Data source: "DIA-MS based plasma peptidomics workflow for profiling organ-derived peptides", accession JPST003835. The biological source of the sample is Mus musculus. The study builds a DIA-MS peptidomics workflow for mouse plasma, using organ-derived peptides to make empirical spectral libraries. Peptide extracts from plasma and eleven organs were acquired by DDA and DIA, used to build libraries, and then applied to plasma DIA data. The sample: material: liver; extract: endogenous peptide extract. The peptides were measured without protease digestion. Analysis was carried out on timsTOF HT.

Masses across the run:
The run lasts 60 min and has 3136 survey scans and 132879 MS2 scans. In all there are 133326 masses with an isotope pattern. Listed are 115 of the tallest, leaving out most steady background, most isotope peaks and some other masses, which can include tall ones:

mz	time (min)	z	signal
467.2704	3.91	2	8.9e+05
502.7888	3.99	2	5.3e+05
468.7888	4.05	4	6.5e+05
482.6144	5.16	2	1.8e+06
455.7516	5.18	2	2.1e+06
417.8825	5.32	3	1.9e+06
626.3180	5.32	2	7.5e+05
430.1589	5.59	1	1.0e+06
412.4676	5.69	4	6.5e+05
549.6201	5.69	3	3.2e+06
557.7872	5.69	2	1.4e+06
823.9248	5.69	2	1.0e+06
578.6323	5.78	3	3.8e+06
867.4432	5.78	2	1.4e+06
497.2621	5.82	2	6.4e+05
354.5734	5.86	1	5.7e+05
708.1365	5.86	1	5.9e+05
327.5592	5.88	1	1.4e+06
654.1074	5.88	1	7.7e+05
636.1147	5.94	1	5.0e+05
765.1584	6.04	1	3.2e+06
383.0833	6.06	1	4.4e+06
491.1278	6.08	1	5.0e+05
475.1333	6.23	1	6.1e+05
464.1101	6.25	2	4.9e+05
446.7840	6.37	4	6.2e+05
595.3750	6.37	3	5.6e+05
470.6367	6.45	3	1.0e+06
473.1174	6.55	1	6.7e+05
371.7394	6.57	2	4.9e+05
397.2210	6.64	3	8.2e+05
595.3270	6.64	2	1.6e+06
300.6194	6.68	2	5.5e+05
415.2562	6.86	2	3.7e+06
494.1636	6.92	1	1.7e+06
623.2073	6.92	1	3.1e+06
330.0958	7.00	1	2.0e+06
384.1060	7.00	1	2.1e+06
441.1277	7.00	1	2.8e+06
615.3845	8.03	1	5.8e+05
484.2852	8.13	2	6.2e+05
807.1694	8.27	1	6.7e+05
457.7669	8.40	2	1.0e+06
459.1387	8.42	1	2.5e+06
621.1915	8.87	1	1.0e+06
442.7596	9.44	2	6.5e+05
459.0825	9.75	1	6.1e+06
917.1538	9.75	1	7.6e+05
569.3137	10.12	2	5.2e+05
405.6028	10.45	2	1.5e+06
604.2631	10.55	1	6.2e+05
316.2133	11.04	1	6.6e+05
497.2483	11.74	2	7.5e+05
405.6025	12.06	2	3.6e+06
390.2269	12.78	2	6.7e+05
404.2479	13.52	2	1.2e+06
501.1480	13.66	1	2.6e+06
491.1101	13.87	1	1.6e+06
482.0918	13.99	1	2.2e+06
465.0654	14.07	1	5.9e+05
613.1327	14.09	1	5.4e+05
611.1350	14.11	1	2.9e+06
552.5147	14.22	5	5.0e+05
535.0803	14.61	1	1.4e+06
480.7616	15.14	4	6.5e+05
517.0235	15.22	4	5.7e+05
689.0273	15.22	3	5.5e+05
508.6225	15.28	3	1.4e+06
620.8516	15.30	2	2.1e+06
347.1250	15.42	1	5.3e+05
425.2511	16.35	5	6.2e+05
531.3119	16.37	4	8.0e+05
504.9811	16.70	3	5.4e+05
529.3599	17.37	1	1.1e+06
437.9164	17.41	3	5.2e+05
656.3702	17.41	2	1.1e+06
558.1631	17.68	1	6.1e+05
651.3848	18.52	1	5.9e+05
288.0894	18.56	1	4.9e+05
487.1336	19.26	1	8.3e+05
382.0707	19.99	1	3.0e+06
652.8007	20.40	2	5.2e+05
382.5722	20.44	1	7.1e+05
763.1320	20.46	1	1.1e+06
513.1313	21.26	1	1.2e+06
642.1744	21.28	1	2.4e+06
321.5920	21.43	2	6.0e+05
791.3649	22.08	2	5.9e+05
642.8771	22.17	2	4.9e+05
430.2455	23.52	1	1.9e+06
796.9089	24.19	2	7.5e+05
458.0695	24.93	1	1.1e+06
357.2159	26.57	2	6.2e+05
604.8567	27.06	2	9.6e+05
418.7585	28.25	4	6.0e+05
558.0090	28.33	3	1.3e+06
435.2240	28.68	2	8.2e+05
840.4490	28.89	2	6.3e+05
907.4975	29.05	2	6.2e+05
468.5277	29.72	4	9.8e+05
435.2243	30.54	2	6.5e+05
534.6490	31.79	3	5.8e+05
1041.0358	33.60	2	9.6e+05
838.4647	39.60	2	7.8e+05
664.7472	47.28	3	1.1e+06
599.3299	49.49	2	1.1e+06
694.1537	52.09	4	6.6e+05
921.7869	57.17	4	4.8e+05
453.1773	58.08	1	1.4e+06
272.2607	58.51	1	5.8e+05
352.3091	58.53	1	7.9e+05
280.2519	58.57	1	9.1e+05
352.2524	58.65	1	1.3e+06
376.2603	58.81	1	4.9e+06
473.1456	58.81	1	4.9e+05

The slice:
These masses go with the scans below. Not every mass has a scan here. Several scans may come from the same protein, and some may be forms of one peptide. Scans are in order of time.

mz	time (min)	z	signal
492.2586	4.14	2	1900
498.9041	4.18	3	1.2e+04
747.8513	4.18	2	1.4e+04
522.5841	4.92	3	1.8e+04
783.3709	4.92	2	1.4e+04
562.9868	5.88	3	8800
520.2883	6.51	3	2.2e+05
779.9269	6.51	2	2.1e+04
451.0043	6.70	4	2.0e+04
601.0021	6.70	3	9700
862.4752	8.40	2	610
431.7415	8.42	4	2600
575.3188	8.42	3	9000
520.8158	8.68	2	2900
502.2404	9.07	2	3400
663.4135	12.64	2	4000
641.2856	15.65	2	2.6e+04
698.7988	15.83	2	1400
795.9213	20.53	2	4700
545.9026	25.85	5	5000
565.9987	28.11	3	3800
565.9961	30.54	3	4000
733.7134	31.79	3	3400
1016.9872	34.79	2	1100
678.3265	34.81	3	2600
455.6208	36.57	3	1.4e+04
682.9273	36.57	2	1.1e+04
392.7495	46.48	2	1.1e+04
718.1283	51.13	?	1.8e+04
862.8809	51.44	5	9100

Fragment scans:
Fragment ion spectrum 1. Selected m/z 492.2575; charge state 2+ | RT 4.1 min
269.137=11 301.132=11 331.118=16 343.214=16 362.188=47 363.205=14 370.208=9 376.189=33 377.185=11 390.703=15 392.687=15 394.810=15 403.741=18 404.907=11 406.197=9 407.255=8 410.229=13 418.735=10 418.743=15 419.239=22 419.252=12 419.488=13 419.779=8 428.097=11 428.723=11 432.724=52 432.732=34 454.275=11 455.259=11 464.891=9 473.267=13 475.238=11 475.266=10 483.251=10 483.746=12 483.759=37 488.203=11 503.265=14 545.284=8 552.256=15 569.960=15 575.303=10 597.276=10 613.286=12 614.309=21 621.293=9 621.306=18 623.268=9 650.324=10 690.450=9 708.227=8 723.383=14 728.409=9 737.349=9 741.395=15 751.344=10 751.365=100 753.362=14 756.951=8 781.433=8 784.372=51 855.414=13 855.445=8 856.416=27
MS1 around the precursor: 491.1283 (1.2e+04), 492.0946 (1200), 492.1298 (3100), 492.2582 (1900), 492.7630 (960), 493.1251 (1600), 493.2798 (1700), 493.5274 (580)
Peptide call: KAYHGGHLT
Conf.: 99%
Labelled peaks:
b3	363.205
y3	370.208
b7^2	376.189
y7^2	392.687
b8^2	432.724
precursor-H2O^2	483.251
precursor-NH3^2	483.746
b6-NH3	597.276
b6	614.309
y6	621.306
b7	751.365
y7	784.372
y8	855.414

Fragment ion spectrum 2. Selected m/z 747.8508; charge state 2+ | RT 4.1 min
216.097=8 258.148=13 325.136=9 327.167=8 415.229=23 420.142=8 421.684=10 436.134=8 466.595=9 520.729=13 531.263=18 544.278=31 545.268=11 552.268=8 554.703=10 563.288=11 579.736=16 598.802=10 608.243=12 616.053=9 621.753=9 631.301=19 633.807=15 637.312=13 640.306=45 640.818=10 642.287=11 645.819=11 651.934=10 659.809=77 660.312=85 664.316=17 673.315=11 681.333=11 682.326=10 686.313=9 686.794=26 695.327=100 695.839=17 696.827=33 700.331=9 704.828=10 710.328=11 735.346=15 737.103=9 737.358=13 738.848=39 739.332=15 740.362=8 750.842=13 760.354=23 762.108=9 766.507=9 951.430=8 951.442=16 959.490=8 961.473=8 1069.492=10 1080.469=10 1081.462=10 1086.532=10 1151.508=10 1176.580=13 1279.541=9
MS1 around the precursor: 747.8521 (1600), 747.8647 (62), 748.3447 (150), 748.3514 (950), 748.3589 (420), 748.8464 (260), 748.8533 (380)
Peptide call: SQKAESEAKETEAS
Conf.: 99%
Labelled peaks:
b2	216.097
b3-NH3	327.167
b4	415.229
b5	544.278
b6	631.301
y12^2	640.306
b12^2	659.809
b12^2 M+1	660.312
y6	664.316
b13-H2O^2	686.313
b13^2	695.327
y7	735.346
precursor-H2O^2	738.848
precursor-NH3^2	739.332
b7	760.354
y9	951.430
b9	959.490
y10	1080.469
y11	1151.508

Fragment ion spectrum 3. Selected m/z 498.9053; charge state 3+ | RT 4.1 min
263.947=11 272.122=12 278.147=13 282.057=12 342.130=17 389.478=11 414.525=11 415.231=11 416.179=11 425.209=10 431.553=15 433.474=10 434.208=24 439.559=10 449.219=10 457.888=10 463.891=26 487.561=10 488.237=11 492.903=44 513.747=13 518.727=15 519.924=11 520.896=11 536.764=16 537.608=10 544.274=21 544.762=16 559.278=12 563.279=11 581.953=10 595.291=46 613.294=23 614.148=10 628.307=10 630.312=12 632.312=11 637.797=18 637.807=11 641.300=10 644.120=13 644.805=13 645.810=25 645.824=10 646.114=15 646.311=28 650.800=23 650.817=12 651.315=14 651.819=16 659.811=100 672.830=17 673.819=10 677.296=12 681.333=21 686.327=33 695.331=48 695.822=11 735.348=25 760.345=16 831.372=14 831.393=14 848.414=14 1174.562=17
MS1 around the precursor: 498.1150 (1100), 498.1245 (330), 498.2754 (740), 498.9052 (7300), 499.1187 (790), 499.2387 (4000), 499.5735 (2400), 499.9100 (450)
The same neutral mass as scan 2, in a different charge state and at about the same time. The peaks in common include that scan's b4, b5, b7, b12^2, b13^2 and y7.
Peptide call: SQKAESEAKETEAS
Conf.: 99%
Labelled peaks:
b4	415.231
internal-KETE	488.237
precursor-H2O^3	492.903
b5	544.274
b10^2	544.762
b11^2	595.291
b6-H2O	613.294
y6-H2O	646.311
b12-H2O^2	650.800
b12^2	659.811
b13-H2O^2	686.327
b13^2	695.331
y13-NH3^2	695.822
y7	735.348
b7	760.345
b8	831.393

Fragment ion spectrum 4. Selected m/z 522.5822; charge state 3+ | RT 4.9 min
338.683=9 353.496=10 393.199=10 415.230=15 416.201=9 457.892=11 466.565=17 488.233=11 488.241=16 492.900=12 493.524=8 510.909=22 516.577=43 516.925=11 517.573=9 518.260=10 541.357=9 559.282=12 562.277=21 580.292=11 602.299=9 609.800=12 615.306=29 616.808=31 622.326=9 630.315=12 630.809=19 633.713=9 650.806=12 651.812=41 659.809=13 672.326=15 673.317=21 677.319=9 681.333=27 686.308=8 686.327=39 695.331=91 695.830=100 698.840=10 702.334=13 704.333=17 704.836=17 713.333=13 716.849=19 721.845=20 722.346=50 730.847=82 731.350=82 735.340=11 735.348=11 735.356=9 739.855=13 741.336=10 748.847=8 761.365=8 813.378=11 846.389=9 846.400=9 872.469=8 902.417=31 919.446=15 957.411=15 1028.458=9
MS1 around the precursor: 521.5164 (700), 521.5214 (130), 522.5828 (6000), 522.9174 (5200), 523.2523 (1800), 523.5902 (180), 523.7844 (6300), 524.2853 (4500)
Against scan 3, the neutral mass is about 71.03 Da heavier. Shared peaks include that scan's y7. Moved by the same mass, divided by the ion's charge: scan 3's b5 to 615.306 (b6 here), b8 to 902.417 (b9 here), b11^2 to 630.809 (b12^2 here), b12^2 to 695.331 (b13^2 here), b13^2 to 730.847 (b14^2 here).
Peptide call: ASQKAESEAKETEAS
Conf.: 99%
Labelled peaks:
b4	415.230
b8^2	416.201
internal-KETE	488.233
precursor-H2O^3	516.577
b11^2	580.292
b6	615.306
b12^2	630.809
b13-H2O^2	686.327
b13^2	695.331
y13-NH3^2	695.830
b7	702.334
y13^2	704.333
y13^2 M+1	704.836
b14-H2O^2	721.845
b14-NH3^2	722.346
b14^2	730.847
b14^2 M+1	731.350
y7	735.348
b8-H2O	813.378
y8-H2O	846.389
b9	902.417

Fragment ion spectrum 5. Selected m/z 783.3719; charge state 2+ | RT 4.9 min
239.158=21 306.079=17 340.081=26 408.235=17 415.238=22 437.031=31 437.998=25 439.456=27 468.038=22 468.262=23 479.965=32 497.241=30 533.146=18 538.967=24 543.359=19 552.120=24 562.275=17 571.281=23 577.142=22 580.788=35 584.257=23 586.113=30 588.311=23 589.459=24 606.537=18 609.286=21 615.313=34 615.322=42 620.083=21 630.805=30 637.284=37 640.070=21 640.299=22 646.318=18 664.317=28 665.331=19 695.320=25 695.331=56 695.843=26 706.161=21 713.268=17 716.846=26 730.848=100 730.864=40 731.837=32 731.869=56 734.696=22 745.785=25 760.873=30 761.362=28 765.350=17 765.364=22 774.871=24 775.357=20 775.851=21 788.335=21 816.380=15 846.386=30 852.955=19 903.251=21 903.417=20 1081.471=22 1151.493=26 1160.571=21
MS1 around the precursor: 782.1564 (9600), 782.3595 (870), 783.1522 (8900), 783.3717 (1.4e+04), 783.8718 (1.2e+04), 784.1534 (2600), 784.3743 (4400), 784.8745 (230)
The same neutral mass as scan 4, in a different charge state and at about the same time. The peaks in common include scan 4's b4, b6, b12^2, b13^2 and b14^2.
Peptide call: ASQKAESEAKETEAS
Conf.: 99%
Labelled peaks:
b4	415.238
b5-H2O	468.262
b11-H2O^2	571.281
b6	615.313
b12^2	630.805
y12^2	640.299
y6	664.317
b13^2	695.331
b14^2	730.848
y8-H2O	846.386
y11	1151.493

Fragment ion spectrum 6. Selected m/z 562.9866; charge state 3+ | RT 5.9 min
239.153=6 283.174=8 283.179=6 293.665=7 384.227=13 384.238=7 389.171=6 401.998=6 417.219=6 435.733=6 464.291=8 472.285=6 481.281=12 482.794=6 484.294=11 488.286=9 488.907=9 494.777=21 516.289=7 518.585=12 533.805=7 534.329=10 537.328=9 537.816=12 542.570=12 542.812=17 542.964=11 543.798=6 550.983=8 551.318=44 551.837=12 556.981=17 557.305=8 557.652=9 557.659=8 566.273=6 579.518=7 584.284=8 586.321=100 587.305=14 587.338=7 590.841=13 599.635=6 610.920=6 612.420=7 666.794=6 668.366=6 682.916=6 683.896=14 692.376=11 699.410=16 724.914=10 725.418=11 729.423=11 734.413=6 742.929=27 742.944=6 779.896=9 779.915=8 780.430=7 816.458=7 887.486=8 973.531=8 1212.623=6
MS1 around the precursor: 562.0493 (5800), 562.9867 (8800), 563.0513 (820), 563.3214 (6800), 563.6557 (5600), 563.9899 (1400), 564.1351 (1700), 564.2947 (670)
Peptide call: KGASKKSEATIPGKTPS
Conf.: 90%
Labelled peaks:
b3-H2O	239.153
internal-PGK	283.179
y6^2	293.665
internal-PGKT	384.227
internal-SEAT	389.171
b9-NH3^2	435.733
b5	472.285
internal-PGKTP	481.281
b10^2	494.777
b11-NH3^2	542.812
b11^2	551.318
precursor-H2O^3	556.981
precursor-NH3^3	557.305
y6	586.321
b12-H2O^2	590.841
b14-NH3^2	683.896
y7	699.410
b15-NH3^2	734.413
b15^2	742.929
b8	816.458
b9	887.486

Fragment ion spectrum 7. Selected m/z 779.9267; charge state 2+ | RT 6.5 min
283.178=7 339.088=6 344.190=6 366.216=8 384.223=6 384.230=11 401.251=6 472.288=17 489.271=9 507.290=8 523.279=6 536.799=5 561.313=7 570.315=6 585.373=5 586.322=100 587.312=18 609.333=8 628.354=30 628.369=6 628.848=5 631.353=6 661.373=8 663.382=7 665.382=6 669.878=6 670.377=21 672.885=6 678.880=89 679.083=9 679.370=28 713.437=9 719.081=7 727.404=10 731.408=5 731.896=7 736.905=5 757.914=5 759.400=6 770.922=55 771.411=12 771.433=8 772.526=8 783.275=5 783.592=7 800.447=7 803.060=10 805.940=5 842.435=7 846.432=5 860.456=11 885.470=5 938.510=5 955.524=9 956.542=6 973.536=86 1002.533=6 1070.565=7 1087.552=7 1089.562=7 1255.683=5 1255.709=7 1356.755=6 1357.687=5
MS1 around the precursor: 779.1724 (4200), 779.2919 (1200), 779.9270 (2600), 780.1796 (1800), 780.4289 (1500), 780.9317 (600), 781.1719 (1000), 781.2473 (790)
Compared with scan 6, the neutral mass is about 128.10 Da lighter. The peaks in common include scan 6's y6. Shifted by that mass, divided by the ion's charge: scan 6's b5 to 344.190 (b4 here), b9 to 759.400 (b8 here), b15^2 to 678.880 (b14^2 here).
Peptide call: GASKKSEATIPGKTPS
Conf.: 99%
Labelled peaks:
internal-PGK	283.178
b4	344.190
internal-PGKT	384.223
b5	472.288
y5	489.271
y6	586.322
b13^2	628.354
y13-H2O^2	663.382
b14-H2O^2	669.878
b14-NH3^2	670.377
b14^2	678.880
b15^2	727.404
a8	731.408
b8	759.400
precursor-H2O^2	770.922
precursor-NH3^2	771.411
y8	800.447
b9-H2O	842.435
b9	860.456
b10-H2O	955.524
b10	973.536
b11	1070.565
y11	1087.552
b13	1255.709
b14	1356.755

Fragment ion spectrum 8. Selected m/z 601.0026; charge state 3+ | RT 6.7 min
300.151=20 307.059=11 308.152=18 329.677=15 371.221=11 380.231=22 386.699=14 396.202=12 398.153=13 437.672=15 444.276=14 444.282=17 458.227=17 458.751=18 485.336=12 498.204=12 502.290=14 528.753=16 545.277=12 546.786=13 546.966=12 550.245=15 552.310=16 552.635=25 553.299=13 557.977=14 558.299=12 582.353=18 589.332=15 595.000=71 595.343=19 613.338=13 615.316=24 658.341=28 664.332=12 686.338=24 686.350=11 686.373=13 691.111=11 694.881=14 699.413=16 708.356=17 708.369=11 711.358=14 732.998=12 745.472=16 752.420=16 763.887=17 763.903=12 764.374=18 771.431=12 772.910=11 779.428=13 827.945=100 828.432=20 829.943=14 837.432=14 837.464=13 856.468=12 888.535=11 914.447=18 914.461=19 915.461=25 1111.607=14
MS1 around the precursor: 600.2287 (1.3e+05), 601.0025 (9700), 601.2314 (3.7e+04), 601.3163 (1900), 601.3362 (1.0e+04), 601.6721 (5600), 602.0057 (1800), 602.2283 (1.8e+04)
Peptide call: AARNMAALDAADRAKKK
Conf.: 99%
Labelled peaks:
b6^2	308.152
b4-NH3	396.202
y8^2	444.276
precursor-H2O^3	595.000
b13^2	664.332
b7	686.338
y13-NH3^2	686.373
y13^2	694.881
y6	745.472
b15^2	763.903
b16^2	827.945
y16-H2O^2	856.468
b9	914.447

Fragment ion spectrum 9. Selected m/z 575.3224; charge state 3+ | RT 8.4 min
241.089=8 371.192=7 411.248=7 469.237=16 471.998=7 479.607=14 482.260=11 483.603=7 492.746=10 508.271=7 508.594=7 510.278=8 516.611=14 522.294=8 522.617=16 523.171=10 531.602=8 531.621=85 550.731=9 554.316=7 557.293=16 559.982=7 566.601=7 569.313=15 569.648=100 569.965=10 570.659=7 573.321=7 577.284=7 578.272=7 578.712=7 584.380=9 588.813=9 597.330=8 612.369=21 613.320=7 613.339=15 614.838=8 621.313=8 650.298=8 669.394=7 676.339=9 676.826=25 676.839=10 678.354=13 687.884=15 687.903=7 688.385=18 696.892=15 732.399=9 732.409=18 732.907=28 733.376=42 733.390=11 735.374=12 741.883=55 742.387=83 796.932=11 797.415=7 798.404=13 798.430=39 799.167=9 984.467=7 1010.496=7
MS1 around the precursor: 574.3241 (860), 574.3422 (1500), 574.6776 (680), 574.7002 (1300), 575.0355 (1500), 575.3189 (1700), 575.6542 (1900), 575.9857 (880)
Peptide call: KIQELKGSQDKHAEL
Conf.: 99%
Labelled peaks:
internal-IQE	371.192
y4	469.237
b4-NH3	482.260
y9^2	492.746
precursor-H2O^3	569.313
precursor-NH3^3	569.648
a5	584.380
y5	597.330
b5	612.369
y11^2	613.339
b12-H2O^2	687.884
b12-H2O^2 M+1	688.385
b12^2	696.892
b13^2	732.399
y13-NH3^2	733.376
y13^2	741.883
y13^2 M+1	742.387
b14^2	796.932
y14^2	798.430
y9	984.467

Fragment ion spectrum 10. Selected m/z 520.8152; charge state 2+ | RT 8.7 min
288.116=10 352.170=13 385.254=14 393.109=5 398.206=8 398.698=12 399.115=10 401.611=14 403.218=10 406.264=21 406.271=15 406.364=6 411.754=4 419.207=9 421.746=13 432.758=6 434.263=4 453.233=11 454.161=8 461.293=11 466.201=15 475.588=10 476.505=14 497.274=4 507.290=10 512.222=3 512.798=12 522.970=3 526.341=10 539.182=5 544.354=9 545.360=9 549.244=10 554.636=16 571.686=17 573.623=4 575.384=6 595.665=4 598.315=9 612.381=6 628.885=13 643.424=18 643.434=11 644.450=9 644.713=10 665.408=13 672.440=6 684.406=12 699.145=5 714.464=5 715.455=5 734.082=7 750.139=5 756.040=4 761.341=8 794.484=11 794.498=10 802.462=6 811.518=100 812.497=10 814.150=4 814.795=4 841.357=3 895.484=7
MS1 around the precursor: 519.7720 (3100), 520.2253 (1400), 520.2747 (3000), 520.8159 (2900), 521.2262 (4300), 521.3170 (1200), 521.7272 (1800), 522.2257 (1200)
Peptide call: TQPAVGRALK
Conf.: 90%
Labelled peaks:
b4	398.206
y8^2	406.264
b5	497.274
y5	544.354
y6	643.424
y7	714.464
y8-NH3	794.484
y8	811.518

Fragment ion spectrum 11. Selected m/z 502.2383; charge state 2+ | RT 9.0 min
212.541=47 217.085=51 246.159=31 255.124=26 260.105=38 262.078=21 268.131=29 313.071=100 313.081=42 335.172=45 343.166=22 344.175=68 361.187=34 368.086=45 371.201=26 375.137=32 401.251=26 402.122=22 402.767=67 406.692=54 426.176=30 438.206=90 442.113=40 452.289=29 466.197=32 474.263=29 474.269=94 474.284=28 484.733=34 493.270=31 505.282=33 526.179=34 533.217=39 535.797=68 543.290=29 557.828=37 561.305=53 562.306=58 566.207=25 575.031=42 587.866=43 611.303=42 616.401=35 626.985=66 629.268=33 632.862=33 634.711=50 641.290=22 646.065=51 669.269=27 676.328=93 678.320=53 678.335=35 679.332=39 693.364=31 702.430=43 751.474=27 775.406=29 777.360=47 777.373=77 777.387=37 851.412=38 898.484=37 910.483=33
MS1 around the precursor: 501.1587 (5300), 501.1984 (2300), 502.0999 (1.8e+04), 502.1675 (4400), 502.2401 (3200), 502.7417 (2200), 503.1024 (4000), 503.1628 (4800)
Peptide call: EPTDSLDAR
Conf.: 98%
Labelled peaks:
y2	246.159
y3	361.187
y4	474.269
y5-H2O	543.290
y5	561.305
y6	676.328
y7	777.373

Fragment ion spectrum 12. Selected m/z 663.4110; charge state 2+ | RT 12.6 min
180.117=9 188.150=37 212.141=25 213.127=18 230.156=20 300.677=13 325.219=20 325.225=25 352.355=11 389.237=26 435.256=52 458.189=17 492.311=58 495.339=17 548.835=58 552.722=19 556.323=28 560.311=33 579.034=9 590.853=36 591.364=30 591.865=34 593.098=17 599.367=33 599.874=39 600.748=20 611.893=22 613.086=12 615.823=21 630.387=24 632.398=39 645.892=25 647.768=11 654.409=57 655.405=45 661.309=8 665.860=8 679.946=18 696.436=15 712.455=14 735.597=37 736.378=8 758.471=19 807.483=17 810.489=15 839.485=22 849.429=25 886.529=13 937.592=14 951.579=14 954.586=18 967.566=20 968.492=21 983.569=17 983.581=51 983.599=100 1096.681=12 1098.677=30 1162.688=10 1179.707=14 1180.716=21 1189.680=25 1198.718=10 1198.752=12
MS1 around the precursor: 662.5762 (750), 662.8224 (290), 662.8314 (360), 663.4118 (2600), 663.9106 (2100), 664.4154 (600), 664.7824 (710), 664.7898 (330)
Peptide call: KTLPQKIQELK
Conf.: 99%
Labelled peaks:
b2-H2O	212.141
b3-H2O	325.225
y3	389.237
y7-NH3^2	435.256
y9^2	548.835
y10-NH3^2	590.853
y10^2	599.367
y10^2 M+1	599.874
y5	630.387
precursor-H2O^2	654.409
b6	696.436
y6	758.471
y7	886.529
b8	937.592
y8	983.581
y9	1096.681
b10-NH3	1162.688
b10	1179.707

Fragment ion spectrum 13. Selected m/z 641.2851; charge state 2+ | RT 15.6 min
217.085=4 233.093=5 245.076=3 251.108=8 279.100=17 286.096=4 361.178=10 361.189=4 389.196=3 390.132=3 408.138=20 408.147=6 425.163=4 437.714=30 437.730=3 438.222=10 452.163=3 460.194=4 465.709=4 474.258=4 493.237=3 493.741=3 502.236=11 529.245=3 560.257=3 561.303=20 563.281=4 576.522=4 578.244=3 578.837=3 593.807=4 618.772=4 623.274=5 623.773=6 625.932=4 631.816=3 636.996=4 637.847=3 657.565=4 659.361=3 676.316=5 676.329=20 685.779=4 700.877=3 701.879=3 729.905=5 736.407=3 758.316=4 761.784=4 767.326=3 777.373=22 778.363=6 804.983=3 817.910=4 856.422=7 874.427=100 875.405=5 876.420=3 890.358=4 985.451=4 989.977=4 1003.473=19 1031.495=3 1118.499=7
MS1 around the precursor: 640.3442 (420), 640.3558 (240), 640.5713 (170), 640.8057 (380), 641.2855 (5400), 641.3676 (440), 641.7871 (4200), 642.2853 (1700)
Compared with scan 11, the neutral mass is about 278.09 Da heavier. The peaks in common include scan 11's y3, y4, y5, y6 and y7.
Peptide call: YDEPTDSLDAR
Conf.: 99%
Labelled peaks:
internal-DE	245.076
b2	279.100
y3	361.178
y7^2	389.196
b3-H2O	390.132
b3	408.138
y8^2	437.714
y4	474.258
y9-H2O^2	493.237
y9-H2O^2 M+1	493.741
y9^2	502.236
y5	561.303
y6	676.329
y7	777.373
y8-H2O	856.422
y8	874.427
y9-H2O	985.451
y9	1003.473
y10	1118.499

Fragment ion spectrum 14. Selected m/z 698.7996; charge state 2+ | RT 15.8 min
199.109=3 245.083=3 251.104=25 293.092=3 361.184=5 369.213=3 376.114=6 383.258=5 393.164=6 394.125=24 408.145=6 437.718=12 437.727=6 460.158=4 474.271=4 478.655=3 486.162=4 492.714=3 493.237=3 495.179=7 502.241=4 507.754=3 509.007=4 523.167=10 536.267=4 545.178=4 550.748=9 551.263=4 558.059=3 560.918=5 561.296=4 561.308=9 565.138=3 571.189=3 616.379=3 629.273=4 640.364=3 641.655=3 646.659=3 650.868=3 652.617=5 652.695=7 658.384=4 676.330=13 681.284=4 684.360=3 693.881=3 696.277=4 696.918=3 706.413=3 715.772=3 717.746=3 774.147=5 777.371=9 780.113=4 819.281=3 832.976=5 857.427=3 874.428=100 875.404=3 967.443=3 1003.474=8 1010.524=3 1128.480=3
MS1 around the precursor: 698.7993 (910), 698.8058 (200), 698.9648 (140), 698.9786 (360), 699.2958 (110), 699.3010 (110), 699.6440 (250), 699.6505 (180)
Against scan 13, this peptide measures about 115.03 Da heavier. Shared peaks include that scan's y3, y5, y6, y7, y8, y8^2, y9 and y9^2. Moved by the same mass: that scan's b2 to 394.125 (b3 here), b3 to 523.167 (b4 here).
Peptide call: DYDEPTDSLDAR
Conf.: 99%
Labelled peaks:
internal-PT	199.109
a2	251.104
y3	361.184
b3-H2O	376.114
b3	394.125
y8^2	437.718
y4	474.271
y9-H2O^2	493.237
y9^2	502.241
b4	523.167
y10-H2O^2	550.748
y5	561.296
y6	676.330
y7	777.371
y8	874.428
y9	1003.474

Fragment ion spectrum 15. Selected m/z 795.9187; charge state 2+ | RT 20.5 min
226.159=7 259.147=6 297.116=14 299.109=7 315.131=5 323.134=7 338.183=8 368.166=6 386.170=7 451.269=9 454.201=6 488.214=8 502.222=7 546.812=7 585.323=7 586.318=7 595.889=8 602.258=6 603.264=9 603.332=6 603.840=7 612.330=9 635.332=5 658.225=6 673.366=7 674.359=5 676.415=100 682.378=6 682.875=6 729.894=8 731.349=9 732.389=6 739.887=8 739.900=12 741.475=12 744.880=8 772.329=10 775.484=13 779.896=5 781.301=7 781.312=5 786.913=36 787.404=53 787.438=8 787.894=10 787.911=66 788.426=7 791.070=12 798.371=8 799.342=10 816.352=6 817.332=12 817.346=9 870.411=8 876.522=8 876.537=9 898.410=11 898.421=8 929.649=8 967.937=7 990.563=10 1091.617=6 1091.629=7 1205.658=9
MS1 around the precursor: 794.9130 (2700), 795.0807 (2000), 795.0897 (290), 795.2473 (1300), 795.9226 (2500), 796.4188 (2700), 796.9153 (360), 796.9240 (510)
Peptide call: (ac)-ANSANTNTVPKLYR
Conf.: 99%
Labelled peaks:
b3-H2O	297.116
b3	315.131
y2	338.183
b4	386.170
y3	451.269
y10^2	603.332
y12-H2O^2	673.366
y5	676.415
y12^2	682.378
y12^2 M+1	682.875
y6	775.484
precursor-H2O^2	786.913
precursor-NH3^2	787.404
precursor-NH3^2 M+1	787.911
b8	816.352
y7	876.537
y8	990.563
y9	1091.617
y10	1205.658

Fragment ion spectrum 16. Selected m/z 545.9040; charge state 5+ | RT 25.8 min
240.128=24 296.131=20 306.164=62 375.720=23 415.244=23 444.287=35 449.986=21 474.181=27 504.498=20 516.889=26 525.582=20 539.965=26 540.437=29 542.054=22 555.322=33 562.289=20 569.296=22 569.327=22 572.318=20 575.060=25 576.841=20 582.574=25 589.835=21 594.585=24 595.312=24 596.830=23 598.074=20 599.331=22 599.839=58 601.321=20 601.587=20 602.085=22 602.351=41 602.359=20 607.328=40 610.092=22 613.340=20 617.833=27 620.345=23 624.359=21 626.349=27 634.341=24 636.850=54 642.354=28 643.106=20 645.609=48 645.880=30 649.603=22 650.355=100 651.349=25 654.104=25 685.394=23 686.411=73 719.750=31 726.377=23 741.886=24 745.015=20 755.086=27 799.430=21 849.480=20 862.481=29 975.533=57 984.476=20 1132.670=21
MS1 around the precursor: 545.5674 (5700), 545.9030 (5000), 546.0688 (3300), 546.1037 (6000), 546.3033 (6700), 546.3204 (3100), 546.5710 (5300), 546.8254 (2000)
Against scan 9, the neutral mass is about 1001.54 Da heavier. The peaks in common include scan 9's y9, y11^2 and y13^2.
Peptide call: FWTKTLPQKIQELKGSQDKHAEL
Conf.: 60%
Labelled peaks:
a2	306.164
b10^3	415.244
y11^2	613.340
y17^3	650.355
y13^2	741.886
y15^2	862.481
y9	984.476

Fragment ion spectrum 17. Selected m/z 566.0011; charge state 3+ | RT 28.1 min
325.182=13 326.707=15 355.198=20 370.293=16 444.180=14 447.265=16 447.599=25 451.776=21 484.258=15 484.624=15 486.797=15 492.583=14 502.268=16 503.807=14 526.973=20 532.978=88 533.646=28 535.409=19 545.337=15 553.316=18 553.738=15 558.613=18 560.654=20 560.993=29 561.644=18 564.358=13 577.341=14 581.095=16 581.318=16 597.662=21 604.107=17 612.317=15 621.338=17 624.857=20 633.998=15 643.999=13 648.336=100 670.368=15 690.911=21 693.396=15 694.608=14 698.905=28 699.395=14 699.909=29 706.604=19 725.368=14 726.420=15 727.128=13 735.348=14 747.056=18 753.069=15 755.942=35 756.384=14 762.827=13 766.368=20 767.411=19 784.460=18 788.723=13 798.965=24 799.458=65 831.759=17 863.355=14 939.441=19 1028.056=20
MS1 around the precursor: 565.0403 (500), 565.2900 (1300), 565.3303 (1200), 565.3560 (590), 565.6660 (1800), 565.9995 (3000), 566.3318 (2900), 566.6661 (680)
Peptide call: VSLGKLVLTHPEKFQ
Conf.: 60%
Labelled peaks:
y14^3	532.978
b11-H2O^2	564.358
y5	648.336
y12^2	698.905
y14^2	798.965

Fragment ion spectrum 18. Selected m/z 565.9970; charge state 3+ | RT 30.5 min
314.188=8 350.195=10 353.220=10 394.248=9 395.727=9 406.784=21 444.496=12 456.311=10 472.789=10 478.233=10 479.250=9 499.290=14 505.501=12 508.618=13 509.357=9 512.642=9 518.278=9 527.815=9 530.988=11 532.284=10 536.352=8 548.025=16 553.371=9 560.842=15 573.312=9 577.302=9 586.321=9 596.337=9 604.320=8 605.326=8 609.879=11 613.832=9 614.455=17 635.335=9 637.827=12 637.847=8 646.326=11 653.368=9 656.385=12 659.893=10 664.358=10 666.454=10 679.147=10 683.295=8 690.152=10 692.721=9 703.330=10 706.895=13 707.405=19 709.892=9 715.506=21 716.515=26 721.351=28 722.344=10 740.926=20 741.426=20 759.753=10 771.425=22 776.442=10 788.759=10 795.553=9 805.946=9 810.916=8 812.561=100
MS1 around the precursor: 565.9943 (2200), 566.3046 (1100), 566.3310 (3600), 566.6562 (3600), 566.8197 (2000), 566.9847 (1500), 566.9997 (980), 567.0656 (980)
Peptide call: SKFDVSGYPTIKILK
Conf.: 99%
Labelled peaks:
y7^2	406.784
b4	478.233
internal-PTIKI	553.371
b5	577.302
y11^2	609.879
y5	614.455
b6-H2O	646.326
internal-PTIKIL	666.454
b7-H2O	703.330
b13-H2O^2	709.892
y6	715.506
b7	721.351
y13^2	740.926
y13^2 M+1	741.426
y7	812.561

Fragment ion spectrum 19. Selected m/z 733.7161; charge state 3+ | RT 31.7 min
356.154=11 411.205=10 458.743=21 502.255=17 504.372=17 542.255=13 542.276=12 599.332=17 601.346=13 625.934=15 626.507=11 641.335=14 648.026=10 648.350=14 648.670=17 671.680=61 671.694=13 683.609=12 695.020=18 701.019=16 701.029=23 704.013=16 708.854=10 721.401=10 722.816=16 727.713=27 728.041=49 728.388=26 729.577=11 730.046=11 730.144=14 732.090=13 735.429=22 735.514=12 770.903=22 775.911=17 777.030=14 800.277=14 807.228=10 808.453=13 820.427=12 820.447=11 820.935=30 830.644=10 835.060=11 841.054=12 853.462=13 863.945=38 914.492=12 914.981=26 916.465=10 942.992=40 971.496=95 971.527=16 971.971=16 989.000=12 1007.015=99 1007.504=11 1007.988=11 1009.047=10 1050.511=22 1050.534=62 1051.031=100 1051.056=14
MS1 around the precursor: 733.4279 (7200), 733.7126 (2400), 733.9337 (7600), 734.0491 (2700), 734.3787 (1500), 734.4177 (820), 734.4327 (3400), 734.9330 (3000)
Peptide call: VSAGGTSVSSHILSPMSKGLFH
Conf.: 99%
Labelled peaks:
y8^2	458.743
y9^2	502.255
b7-H2O	542.255
b12^2	542.276
y5	601.346
b8-H2O	641.335
y20^3	671.680
precursor-H2O^3	727.713
precursor-NH3^3	728.041
y14^2	770.903
y15^2	820.427
b18^2	863.945
y8	916.465
y18^2	942.992
y19^2	971.496
y20^2	1007.015
y21^2	1050.534
y21^2 M+1	1051.031

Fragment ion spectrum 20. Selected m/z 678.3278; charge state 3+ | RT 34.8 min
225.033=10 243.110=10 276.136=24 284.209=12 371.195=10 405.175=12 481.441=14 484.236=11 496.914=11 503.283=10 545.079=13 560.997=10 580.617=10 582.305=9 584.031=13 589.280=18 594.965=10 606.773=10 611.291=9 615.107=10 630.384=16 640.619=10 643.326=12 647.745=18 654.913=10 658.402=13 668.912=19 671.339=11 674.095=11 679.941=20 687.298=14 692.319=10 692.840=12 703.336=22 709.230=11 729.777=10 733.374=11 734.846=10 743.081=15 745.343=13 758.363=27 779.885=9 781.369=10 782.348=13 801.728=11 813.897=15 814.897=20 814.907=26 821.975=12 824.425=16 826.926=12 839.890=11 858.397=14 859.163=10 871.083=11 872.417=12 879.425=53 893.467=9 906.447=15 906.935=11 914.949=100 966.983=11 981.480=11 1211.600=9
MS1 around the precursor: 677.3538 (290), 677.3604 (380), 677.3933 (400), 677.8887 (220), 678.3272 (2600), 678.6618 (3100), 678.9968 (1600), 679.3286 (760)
Peptide call: AYEYSRKLMMNQLEAW
Conf.: 90%
Labelled peaks:
y2	276.136
internal-QLE	371.195
y3	405.175
b12^2	758.363
b13^2	814.897
b14^2	879.425
b15-NH3^2	906.447
b15^2	914.949
y15^2	981.480

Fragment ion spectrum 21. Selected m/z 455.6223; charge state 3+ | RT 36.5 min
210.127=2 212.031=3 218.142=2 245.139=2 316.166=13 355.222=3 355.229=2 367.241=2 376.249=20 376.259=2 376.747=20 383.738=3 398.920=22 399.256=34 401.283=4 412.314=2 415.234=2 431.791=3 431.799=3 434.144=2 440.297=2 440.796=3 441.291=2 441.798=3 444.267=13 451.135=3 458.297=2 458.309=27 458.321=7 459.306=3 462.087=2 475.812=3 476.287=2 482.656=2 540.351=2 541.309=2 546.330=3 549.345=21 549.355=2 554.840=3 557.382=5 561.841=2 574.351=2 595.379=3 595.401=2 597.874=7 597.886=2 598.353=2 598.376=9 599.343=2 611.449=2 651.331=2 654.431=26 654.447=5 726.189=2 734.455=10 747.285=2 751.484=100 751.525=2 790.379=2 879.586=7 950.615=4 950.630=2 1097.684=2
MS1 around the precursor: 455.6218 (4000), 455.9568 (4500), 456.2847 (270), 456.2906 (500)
Peptide call: GIPFAKPPVGLLR
Conf.: 99%
Labelled peaks:
internal-PFA	316.166
y7^2	376.249
y11^3	398.920
y3	401.283
b4	415.234
y8^2	440.297
y4	458.309
y9^2	475.812
y5-NH3	540.351
y10^2	549.345
y5	557.382
y11^2	597.874
y11^2 M+1	598.376
y6	654.431
y7-NH3	734.455
y7	751.484
y8	879.586
y9	950.615
y10	1097.684

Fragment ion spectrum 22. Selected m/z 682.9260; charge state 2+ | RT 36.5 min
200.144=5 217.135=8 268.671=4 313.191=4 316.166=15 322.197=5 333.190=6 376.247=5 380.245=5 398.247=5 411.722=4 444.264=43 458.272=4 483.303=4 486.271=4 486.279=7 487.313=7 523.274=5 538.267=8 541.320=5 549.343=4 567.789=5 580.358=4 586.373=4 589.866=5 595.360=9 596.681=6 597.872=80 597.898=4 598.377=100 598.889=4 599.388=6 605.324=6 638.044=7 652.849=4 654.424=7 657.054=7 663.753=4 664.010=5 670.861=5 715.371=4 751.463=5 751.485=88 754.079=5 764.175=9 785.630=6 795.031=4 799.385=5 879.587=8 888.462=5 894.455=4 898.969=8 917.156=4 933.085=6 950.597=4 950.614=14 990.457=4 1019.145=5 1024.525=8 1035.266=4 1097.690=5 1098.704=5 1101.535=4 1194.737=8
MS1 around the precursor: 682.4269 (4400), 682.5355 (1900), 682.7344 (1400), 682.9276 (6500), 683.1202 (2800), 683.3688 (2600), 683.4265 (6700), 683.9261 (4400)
The same neutral mass as scan 21, at another charge and at about the same time. Recurring here: scan 21's y6, y7, y7^2, y8, y9, y10, y10^2 and y11^2.
Peptide call: GIPFAKPPVGLLR
Conf.: 99%
Labelled peaks:
internal-PFA	316.166
y7^2	376.247
internal-PFAK	444.264
b5	486.271
y10^2	549.343
y11^2	597.872
y11^2 M+1	598.377
y6	654.424
y7	751.485
y8	879.587
y9	950.614
y10	1097.690
y11	1194.737

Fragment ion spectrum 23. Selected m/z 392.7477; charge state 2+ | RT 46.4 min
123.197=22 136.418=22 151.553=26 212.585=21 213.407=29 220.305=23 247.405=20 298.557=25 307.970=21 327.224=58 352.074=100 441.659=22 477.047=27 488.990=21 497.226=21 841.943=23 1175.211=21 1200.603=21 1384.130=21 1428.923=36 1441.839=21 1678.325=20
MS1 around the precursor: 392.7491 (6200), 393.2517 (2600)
Peptide call: no reliable match

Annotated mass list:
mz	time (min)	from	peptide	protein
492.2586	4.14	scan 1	KAYHGGHLT	Mrps16
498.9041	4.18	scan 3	SQKAESEAKETEAS	Mrps16
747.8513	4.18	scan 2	SQKAESEAKETEAS	Mrps16
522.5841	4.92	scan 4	ASQKAESEAKETEAS	Mrps16
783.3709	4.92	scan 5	ASQKAESEAKETEAS	Mrps16
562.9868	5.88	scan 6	KGASKKSEATIPGKTPS	D8Ertd738e
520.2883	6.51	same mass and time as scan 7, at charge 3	GASKKSEATIPGKTPS	D8Ertd738e
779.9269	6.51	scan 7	GASKKSEATIPGKTPS	D8Ertd738e
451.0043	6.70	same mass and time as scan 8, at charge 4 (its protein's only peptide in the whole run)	AARNMAALDAADRAKKK	Cdipt (rests on one peptide)
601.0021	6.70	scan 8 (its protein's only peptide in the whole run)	AARNMAALDAADRAKKK	Cdipt (rests on one peptide)
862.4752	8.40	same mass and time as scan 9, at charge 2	KIQELKGSQDKHAEL	Ces2a
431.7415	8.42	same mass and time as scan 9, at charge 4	KIQELKGSQDKHAEL	Ces2a
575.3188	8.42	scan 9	KIQELKGSQDKHAEL	Ces2a
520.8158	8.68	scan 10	TQPAVGRALK	Ces2a
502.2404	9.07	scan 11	EPTDSLDAR	Fgb
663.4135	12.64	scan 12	KTLPQKIQELK	Ces2a (or a close relative)
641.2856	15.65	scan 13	YDEPTDSLDAR	Fgb
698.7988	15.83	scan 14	DYDEPTDSLDAR	Fgb
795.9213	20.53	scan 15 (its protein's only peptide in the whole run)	(ac)-ANSANTNTVPKLYR	Gtf2a1 (rests on one peptide)
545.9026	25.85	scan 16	FWTKTLPQKIQELKGSQDKHAEL (uncertain)	Ces2a, if the peptide is right
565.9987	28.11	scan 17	VSLGKLVLTHPEKFQ (uncertain)	Pdia4, if the peptide is right
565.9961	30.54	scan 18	SKFDVSGYPTIKILK	Pdia4
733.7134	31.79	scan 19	VSAGGTSVSSHILSPMSKGLFH	Ces2a
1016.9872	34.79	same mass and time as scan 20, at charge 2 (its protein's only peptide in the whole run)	AYEYSRKLMMNQLEAW	Slc25a15 (rests on one peptide)
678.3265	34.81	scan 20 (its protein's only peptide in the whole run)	AYEYSRKLMMNQLEAW	Slc25a15 (rests on one peptide)
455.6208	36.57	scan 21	GIPFAKPPVGLLR	Ces2a
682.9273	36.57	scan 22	GIPFAKPPVGLLR	Ces2a
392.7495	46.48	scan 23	unassigned	-
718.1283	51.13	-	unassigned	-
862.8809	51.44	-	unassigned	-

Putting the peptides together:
- Scans 1, 2, 3, 4 and 5: 3 peptides of Small ribosomal subunit protein bS16m (Mrps16, Q9CPX7). These scans cover residues 10-18 and 121-135 of its 135 residues.
- Scans 6 and 7: 2 peptides of Leydig cell tumor 10 kDa protein homolog (D8Ertd738e, Q8R1F0). These scans cover residues 78-94 of its 94 residues.
- Scans 9, 10, 12, 19, 21 and 22: 5 peptides of Pyrethroid hydrolase Ces2a (Ces2a, Q8QZR3). These scans cover residues 60-72, 226-247, 521-530 and 539-558 of its 558 residues. 1 of the peptides could also come from a close relative. Scan 16 may belong here too.
- Scans 11, 13 and 14: 3 peptides of Fibrinogen beta chain (Fgb, Q8K0E8). These scans cover residues 23-34 of its 481 residues.